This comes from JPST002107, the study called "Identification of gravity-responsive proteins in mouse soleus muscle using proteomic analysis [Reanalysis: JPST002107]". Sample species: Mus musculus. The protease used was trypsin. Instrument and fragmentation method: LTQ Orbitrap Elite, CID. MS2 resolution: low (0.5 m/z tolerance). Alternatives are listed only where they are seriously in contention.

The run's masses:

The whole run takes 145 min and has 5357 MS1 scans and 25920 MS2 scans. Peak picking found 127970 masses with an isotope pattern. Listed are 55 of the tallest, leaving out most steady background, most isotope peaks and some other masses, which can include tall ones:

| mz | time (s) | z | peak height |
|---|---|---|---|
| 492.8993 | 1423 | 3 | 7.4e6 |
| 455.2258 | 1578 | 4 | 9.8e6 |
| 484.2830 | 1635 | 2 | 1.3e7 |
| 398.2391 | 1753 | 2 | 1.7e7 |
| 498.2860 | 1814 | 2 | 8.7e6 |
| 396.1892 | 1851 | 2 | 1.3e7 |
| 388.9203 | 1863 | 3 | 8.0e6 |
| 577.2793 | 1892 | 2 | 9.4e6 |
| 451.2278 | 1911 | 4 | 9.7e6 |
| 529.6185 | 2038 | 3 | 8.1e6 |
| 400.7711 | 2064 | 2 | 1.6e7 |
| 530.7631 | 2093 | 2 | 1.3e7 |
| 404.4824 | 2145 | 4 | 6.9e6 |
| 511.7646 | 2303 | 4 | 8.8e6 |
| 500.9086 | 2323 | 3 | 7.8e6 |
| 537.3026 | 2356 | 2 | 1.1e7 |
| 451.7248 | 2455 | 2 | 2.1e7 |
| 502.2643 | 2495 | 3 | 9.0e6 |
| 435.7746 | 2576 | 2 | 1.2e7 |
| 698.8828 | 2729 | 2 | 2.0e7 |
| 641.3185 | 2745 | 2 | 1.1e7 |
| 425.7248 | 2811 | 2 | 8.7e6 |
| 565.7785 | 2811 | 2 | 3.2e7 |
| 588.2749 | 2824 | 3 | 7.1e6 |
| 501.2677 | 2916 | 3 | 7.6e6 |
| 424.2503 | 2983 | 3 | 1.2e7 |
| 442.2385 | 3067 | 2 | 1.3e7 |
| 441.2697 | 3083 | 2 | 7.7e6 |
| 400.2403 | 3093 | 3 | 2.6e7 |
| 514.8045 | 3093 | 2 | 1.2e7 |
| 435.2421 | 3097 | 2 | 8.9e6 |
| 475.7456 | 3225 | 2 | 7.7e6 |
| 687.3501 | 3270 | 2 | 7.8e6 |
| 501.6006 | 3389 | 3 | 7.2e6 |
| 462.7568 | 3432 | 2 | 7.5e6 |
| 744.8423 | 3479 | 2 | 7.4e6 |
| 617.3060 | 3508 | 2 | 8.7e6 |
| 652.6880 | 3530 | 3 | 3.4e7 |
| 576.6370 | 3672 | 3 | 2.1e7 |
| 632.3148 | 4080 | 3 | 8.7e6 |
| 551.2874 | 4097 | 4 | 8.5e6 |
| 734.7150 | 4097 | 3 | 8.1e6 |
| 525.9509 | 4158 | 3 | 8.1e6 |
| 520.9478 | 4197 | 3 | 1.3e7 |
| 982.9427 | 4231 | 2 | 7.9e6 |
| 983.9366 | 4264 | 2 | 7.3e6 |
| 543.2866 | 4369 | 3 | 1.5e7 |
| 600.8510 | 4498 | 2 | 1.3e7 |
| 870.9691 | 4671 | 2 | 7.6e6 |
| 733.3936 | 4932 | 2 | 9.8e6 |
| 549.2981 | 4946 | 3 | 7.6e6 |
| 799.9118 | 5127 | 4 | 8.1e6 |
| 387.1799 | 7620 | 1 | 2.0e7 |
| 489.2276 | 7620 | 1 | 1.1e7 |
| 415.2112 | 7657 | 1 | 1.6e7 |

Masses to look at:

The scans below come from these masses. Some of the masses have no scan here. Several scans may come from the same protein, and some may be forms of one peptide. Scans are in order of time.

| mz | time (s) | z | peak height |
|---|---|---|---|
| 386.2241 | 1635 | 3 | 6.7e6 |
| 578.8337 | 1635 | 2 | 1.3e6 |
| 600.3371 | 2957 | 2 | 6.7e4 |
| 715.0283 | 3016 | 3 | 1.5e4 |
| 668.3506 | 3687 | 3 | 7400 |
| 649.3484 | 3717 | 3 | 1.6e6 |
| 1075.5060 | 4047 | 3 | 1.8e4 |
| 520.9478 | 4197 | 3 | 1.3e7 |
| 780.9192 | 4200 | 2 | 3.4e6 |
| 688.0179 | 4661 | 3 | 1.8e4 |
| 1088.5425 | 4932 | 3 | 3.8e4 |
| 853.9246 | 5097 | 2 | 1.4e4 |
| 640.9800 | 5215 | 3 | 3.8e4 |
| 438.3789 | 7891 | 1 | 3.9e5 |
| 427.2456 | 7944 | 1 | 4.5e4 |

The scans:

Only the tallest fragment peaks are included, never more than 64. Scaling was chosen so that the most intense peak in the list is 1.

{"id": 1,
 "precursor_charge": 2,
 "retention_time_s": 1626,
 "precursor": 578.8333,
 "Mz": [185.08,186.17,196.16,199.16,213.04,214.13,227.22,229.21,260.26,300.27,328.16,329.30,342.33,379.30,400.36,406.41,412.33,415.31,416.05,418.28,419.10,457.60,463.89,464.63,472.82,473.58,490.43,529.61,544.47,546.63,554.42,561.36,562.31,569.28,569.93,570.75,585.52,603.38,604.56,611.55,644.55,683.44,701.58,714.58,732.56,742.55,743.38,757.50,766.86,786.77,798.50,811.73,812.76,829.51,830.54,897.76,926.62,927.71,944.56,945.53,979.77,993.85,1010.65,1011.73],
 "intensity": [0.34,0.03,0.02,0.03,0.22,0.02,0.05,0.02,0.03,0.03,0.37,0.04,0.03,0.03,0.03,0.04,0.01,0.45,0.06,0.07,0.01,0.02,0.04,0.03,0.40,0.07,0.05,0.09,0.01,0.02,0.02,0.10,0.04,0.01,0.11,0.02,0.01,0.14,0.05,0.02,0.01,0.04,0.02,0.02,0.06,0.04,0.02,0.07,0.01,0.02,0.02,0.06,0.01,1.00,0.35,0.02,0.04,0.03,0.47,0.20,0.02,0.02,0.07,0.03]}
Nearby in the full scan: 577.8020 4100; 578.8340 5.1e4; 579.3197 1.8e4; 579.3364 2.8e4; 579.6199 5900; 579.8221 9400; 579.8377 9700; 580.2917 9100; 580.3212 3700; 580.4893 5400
Hits:
* VLDPEGKGTIK [99%]
Ions assigned:
- 260.26: y2
- 418.28: y4
- 603.38: y6
- 732.56: y7
- 829.51: y8
- 415.31: y8(2+)
- 944.56: y9
- 472.82: y9(2+)
- 529.61: y10(2+)
- 213.04: b2
- 328.16: b3
- 554.42: b5
- 1010.65: b10
- 400.36: y4-H2O
- 185.08: a2
- 300.27: a3
- 569.93: parent-H2O(2+)
- 419.10: y4+i
- 604.56: y6+i
- 830.54: y8+i
- 945.53: y9+i
- 1011.73: b10+i

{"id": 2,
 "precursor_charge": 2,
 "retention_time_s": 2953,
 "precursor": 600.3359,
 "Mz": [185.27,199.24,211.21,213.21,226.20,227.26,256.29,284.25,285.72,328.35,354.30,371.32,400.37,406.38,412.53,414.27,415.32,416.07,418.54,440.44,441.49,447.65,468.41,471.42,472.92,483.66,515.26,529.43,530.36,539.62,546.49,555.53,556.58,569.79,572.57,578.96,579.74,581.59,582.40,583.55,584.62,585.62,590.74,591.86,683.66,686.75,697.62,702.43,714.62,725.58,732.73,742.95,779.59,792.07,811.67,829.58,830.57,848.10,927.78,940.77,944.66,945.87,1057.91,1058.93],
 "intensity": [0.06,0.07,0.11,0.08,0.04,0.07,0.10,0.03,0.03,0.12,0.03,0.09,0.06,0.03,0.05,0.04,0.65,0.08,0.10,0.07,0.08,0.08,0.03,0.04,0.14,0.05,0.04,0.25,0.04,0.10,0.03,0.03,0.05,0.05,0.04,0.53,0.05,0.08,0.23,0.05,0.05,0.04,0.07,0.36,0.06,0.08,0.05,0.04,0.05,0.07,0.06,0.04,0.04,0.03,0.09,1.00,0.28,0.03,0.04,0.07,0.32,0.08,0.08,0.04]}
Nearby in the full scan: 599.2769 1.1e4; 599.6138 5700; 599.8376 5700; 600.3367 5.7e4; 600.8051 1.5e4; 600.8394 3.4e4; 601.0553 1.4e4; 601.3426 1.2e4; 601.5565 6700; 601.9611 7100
Relative to scan 1, this peptide measures about 43.01 Da heavier. Shared peaks include scan 1's y4, y8, y8(2+), y9 and y9(2+). Moved by the same mass: that scan's b2 to 256.29, b3 to 371.32.
Hits:
* [+43.0058]-VLDPEGKGTIK [85%]
Ions assigned:
- 418.54: y4
- 546.49: y5
- 829.58: y8
- 415.32: y8(2+)
- 944.66: y9
- 472.92: y9(2+)
- 1057.91: y10
- 256.29: b2
- 371.32: b3
- 468.41: b4
- 400.37: y4-H2O
- 714.62: y7-H2O
- 440.44: a4
- 529.43: y5-NH3 or y10(2+)
- 830.57: y8+i
- 1058.93: y10+i

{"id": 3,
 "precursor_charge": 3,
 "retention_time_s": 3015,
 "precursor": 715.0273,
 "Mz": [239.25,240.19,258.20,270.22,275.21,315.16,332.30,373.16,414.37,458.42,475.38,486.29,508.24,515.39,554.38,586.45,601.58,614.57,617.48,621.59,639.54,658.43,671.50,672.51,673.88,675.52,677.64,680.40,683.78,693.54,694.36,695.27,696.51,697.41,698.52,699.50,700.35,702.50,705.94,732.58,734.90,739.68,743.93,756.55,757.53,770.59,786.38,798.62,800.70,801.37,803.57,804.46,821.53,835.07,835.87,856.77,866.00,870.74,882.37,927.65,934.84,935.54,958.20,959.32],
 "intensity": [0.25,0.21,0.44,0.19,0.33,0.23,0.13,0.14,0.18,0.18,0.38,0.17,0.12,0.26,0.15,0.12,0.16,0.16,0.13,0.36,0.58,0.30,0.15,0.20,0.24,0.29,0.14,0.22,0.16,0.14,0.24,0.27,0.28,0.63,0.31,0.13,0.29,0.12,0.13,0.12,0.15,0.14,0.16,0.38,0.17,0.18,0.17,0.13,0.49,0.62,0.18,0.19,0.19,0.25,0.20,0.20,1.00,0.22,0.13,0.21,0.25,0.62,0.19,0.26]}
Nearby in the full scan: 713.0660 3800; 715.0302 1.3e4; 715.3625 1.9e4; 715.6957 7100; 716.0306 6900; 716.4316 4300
Hits:
* LDK[+57.0215]ENVLDRAEQAEAEQK [40%]
* [+57.0215]-LDKENVLDRAEQAEAEQK [25%]
* LDKE[+57.0215]NVLDRAEQAEAEQK [5%]
Ions assigned, assuming the first:
- 275.21: y2
- 475.38: y4
- 675.52: y6
- 803.57: y7
- 743.93: y13(2+)
- 801.37: y14(2+)
- 958.20: y16(2+)
- 414.37: b3
- 756.55: b6
- 770.59: b13(2+)
- 835.07: b14(2+)
- 870.74: b15(2+)
- 586.45: y5-H2O
- 658.43: y6-NH3
- 734.90: b12(2+) or y13-H2O(2+)
- 757.53: b6+i

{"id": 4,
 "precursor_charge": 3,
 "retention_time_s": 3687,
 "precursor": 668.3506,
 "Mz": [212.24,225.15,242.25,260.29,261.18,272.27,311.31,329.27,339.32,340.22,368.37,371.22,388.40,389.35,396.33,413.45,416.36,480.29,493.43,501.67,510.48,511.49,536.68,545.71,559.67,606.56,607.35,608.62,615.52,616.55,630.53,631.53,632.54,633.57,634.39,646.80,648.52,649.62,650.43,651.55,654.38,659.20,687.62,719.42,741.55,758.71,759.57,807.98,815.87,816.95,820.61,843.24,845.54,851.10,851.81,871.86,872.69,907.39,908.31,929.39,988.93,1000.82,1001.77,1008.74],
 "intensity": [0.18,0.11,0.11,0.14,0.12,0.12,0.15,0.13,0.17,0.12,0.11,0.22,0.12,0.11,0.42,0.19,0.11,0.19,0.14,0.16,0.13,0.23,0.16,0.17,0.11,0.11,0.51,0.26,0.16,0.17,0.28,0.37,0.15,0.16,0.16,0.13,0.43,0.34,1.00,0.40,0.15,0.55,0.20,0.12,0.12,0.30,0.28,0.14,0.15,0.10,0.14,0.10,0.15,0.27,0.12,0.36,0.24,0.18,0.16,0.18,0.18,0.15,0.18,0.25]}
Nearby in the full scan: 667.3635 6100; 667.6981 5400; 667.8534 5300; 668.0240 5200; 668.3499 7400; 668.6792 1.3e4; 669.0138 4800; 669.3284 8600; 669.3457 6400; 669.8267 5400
Hits:
* ALK[+58.0055]DEEKMELQEIQLK [65%]
Ions assigned:
- 260.29: y2
- 388.40: y3
- 501.67: y4
- 758.71: y6
- 871.86: y7
- 1000.82: y8
- 607.35: y14(3+)
- 615.52: b5
- 687.62: b11(2+)
- 929.39: b15(2+)
- 630.53: y5 or y10(2+)

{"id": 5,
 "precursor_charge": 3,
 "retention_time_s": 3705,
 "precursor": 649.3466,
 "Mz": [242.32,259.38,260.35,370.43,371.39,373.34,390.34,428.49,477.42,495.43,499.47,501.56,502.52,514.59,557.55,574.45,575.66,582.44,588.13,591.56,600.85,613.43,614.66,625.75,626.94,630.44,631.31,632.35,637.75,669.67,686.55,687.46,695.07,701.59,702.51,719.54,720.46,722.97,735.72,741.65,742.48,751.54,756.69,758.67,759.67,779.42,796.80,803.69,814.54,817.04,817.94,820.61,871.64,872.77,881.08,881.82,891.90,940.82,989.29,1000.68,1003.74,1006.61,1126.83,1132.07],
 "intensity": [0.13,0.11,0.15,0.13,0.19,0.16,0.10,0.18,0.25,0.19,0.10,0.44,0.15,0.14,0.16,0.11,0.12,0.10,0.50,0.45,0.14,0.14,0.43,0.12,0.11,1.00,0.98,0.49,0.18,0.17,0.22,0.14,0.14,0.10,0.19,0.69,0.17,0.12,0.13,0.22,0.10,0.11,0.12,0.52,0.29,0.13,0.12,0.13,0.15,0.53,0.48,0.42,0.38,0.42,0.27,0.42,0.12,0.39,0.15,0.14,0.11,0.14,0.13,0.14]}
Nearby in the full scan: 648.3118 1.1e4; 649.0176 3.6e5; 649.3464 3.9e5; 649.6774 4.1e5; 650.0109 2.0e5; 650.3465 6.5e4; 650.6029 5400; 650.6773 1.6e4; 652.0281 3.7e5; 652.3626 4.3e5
Hits:
* ALKDEEKMELQEIQLK with an M+1 precursor [90%]
Ions assigned:
- 260.35: y2
- 501.56: y4
- 758.67: y6
- 871.64: y7
- 1000.68: y8
- 695.07: y11(2+)
- 817.04: y13(2+)
- 881.08: y14(2+)
- 588.13: y14(3+)
- 428.49: b4
- 686.55: b6
- 814.54: b7
- 722.97: b12(2+)
- 370.43: y3-H2O
- 371.39: y3-NH3
- 557.55: b5 or y9-H2O(2+)
- 630.44: y10(2+) or y5
- 502.52: y4+i

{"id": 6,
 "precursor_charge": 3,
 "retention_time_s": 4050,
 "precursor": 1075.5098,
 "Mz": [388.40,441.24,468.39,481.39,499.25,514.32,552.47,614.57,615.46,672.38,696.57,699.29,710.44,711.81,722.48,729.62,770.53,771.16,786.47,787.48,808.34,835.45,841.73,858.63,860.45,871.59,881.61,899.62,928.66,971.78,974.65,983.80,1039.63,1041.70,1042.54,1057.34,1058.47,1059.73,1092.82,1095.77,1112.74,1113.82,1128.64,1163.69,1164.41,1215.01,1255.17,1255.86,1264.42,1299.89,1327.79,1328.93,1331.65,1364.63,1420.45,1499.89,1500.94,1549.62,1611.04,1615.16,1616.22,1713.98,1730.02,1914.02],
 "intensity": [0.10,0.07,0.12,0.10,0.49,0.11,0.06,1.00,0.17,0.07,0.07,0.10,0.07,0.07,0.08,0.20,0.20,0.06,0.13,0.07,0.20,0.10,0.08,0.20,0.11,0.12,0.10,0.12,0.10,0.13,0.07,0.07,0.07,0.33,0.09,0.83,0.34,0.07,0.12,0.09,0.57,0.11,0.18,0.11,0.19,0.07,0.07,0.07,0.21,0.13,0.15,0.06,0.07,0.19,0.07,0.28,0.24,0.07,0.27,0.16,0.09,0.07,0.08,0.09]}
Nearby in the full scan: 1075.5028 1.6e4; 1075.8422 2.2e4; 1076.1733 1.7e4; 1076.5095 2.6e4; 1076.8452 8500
Hits:
* [+43.0058]-AQKEEAAEAAAPASQNGDDLENLEDPEKLK [30%]
Ions assigned:
- 388.40: y3
- 614.57: y5
- 729.62: y6
- 858.63: y7
- 971.78: y8
- 1215.01: y10
- 1327.79: y11
- 1615.16: y14
- 808.34: y14(2+)
- 1611.04: b16
- 841.73: y7-NH3
- 1095.77: b11-H2O
- 615.46: y5+i
- 1328.93: y11+i
- 1616.22: y14+i

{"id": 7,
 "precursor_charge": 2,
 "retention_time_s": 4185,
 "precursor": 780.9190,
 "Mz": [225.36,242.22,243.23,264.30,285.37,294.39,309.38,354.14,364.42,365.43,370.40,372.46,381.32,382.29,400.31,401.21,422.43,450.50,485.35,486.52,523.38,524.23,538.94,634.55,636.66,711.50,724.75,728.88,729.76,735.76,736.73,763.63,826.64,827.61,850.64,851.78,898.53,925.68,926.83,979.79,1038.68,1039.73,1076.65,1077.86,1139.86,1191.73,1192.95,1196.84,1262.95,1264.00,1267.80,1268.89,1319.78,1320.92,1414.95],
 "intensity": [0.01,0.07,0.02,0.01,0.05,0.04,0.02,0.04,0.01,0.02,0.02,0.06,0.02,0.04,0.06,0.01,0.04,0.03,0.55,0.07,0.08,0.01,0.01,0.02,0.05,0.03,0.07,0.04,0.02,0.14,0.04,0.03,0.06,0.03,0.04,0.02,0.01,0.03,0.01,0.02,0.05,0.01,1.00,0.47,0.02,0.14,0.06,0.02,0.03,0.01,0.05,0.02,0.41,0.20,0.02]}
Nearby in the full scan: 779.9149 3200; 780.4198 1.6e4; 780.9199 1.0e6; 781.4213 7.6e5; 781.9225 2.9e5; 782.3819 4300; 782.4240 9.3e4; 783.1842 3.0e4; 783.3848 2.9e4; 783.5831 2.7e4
Hits:
* LKGADPEDVITGAFK [99%]
Ions assigned:
- 294.39: y2
- 365.43: y3
- 422.43: y4
- 523.38: y5
- 636.66: y6
- 735.76: y7
- 850.64: y8
- 1076.65: y10
- 1191.73: y11
- 1262.95: y12
- 1319.78: y13
- 724.75: y14(2+)
- 242.22: b2
- 485.35: b5
- 711.50: b7
- 826.64: b8
- 925.68: b9
- 1038.68: b10
- 1196.84: b12
- 1267.80: b13
- 634.55: b13(2+)
- 1414.95: b14
- 486.52: b5+i
- 524.23: y5+i
- 736.73: y7+i
- 827.61: b8+i
- 851.78: y8+i
- 926.83: b9+i
- 1039.73: b10+i
- 1264.00: y12+i
- 1268.89: b13+i
- 1320.92: y13+i

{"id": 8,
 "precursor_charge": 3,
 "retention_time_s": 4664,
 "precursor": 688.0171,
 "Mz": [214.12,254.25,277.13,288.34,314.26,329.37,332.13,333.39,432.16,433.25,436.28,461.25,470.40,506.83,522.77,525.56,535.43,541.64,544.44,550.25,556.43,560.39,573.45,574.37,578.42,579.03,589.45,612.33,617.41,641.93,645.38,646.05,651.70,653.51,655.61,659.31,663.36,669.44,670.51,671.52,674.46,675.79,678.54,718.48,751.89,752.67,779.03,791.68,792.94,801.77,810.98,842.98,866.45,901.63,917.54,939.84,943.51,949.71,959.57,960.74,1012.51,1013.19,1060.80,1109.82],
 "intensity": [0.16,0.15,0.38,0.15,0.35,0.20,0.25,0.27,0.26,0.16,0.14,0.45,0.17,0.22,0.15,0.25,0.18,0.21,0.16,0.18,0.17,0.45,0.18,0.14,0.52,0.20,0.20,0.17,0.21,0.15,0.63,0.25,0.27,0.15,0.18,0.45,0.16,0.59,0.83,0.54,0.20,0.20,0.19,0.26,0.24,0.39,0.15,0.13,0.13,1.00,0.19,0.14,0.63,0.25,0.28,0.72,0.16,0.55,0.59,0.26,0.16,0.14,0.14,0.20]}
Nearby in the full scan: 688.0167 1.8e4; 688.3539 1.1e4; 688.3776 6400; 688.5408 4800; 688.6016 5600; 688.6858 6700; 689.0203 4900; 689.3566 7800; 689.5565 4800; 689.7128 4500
Hits:
* SPFEVNVGMALGDANKVSAR [90%]
Ions assigned:
- 333.39: y3
- 432.16: y4
- 674.46: y6
- 917.54: y9
- 645.38: y13(2+)
- 801.77: y16(2+)
- 866.45: y17(2+)
- 939.84: y18(2+)
- 332.13: b3
- 461.25: b4
- 573.45: b11(2+)
- 314.26: b3-H2O
- 943.51: b9-H2O
- 560.39: y5 or b5
- 659.31: b13(2+) or y19(3+)
- 751.89: y15(2+) or b15(2+)

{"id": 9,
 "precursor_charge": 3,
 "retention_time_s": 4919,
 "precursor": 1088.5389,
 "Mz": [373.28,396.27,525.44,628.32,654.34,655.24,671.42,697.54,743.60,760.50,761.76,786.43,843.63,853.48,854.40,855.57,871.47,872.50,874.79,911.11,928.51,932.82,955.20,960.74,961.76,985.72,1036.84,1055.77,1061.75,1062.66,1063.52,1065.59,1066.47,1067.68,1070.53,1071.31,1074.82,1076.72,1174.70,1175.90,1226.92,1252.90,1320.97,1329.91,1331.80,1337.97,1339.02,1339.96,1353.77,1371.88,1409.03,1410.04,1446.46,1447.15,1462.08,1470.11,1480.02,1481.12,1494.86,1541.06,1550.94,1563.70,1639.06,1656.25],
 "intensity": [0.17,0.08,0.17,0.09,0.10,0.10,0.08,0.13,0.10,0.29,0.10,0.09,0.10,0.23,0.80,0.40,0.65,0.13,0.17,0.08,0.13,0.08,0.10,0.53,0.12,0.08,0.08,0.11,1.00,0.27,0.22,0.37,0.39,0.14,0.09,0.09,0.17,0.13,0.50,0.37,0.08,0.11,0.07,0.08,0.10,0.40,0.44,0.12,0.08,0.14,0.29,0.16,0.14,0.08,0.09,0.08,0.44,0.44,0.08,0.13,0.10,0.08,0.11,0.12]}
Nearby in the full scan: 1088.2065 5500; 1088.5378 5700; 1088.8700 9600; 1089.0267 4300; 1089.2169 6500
Hits:
* QREEQ[+0.9840]AEPDGTEVADKAAYLTSLNSADLLK [25%]
* Q[+0.9840]REEQAEPDGTEVADKAAYLTSLNSADLLK [10%]
Ions assigned, assuming the first:
- 373.28: y3
- 760.50: y7
- 960.74: y9
- 1061.75: y10
- 1174.70: y11
- 1337.97: y12
- 1409.03: y13
- 1480.02: y14
- 1371.88: b12
- 928.51: b17(2+)
- 1252.90: b23(2+)
- 1446.46: b27(2+)
- 1320.97: y12-NH3
- 1462.08: y14-H2O
- 396.27: b3-H2O
- 525.44: b4-H2O
- 654.34: b5-H2O
- 955.20: b18-H2O(2+)
- 1036.84: b19-H2O(2+)
- 743.60: b6 or y7-NH3
- 961.76: y9+i
- 1062.66: y10+i
- 1175.90: y11+i
- 1410.04: y13+i

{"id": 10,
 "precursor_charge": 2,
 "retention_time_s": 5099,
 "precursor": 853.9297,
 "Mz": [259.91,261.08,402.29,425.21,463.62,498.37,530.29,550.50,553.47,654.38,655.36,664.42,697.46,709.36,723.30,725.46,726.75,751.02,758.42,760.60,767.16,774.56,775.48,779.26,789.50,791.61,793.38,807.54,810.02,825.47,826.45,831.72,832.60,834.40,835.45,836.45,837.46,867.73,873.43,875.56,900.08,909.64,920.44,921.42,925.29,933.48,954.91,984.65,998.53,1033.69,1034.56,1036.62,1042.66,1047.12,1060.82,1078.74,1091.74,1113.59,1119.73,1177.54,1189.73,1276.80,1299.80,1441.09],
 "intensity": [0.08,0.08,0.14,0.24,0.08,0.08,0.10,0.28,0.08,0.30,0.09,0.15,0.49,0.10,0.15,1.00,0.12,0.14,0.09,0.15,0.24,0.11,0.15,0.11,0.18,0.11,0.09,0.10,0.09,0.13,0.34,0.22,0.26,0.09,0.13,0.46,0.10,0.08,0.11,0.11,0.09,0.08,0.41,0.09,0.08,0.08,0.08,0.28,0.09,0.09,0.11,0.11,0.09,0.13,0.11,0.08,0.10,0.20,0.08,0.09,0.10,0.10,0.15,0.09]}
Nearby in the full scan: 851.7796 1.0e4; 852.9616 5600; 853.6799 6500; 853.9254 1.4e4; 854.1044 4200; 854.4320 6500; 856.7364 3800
Hits:
* LFM[+15.9949]WEEPEVQAALK [90%]
Ions assigned:
- 402.29: y4
- 530.29: y5
- 758.42: y7
- 984.65: y9
- 1113.59: y10
- 1299.80: y11
- 261.08: b2
- 723.30: b5
- 1177.54: b9
- 834.40: b6-H2O

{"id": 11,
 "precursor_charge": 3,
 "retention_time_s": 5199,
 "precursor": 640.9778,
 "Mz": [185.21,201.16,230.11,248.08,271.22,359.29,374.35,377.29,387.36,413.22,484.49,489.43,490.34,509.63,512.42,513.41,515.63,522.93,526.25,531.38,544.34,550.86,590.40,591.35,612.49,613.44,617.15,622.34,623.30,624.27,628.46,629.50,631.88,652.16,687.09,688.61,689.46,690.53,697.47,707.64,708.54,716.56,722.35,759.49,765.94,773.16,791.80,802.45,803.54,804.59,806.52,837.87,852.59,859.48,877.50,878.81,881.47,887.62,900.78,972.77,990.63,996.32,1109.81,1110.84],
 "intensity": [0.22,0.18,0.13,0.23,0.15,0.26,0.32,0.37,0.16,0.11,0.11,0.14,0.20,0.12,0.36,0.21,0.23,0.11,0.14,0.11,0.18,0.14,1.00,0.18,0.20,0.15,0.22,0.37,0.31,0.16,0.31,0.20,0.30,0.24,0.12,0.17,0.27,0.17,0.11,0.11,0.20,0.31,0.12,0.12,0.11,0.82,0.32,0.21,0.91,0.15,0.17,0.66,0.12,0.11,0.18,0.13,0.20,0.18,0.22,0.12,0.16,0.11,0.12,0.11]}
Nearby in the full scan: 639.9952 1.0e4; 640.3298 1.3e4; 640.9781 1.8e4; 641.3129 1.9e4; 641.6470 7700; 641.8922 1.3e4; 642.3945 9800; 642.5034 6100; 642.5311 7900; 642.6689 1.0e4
Hits:
* C[+57.0215]SELEEELKNVTN[+0.9840]NLK [85%]
* C[+57.0215]SELEEELKNVTNN[+0.9840]LK [15%]
Ions assigned, assuming the first:
- 374.35: y3
- 489.43: y4
- 590.40: y5
- 689.46: y6
- 803.54: y7
- 522.93: y9(2+)
- 652.16: y11(2+)
- 716.56: y12(2+)
- 773.16: y13(2+)
- 837.87: y14(2+)
- 248.08: b2
- 377.29: b3
- 490.34: b4
- 877.50: b7
- 990.63: b8
- 617.15: b10(2+)
- 230.11: b2-H2O
- 550.86: b9-H2O(2+)
- 591.35: y5+i
- 804.59: y7+i

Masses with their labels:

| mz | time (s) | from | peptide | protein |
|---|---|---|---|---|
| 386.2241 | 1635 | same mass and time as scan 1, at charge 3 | VLDPEGKGTIK | Myl11 |
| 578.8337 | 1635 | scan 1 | VLDPEGKGTIK | Myl11 |
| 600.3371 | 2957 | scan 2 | [+43.0058]-VLDPEGKGTIK | Myl11 |
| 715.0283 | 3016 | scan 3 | LDK[+57.0215]ENVLDRAEQAEAEQK (only a guess) | Tpm3, if the peptide is right |
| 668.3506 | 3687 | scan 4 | ALK[+58.0055]DEEKMELQEIQLK (uncertain) | Tpm3, if the peptide is right |
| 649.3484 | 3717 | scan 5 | ALKDEEKMELQEIQLK with an M+1 precursor | Tpm3 |
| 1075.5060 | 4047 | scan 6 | [+43.0058]-AQKEEAAEAAAPASQNGDDLENLEDPEKLK (only a guess) | Apobec2, if the peptide is right |
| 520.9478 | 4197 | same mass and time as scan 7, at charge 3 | LKGADPEDVITGAFK | Myl11 |
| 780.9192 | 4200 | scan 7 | LKGADPEDVITGAFK | Myl11 |
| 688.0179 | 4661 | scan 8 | SPFEVNVGMALGDANKVSAR | Flnc |
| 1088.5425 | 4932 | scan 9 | QREEQ[+0.9840]AEPDGTEVADKAAYLTSLNSADLLK (only a guess) | Myh4, if the peptide is right |
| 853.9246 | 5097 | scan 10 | LFM[+15.9949]WEEPEVQAALK | Apobec2 |
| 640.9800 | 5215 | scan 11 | C[+57.0215]SELEEELKNVTN[+0.9840]NLK (site uncertain) | Tpm3 |
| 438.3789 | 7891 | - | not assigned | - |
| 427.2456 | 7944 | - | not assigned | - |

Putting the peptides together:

- Scans 1, 2 and 7: 2 peptides of Myosin regulatory light chain 11 (Myl11, P97457). These scans cover residues 91-116 of its 169 residues.
- Scans 5 and 11: 2 peptides of Tropomyosin alpha-3 chain (Tpm3, P21107). These scans cover residues 135-150 and 191-206 of its 285 residues. Scans 3 and 4 may belong here too.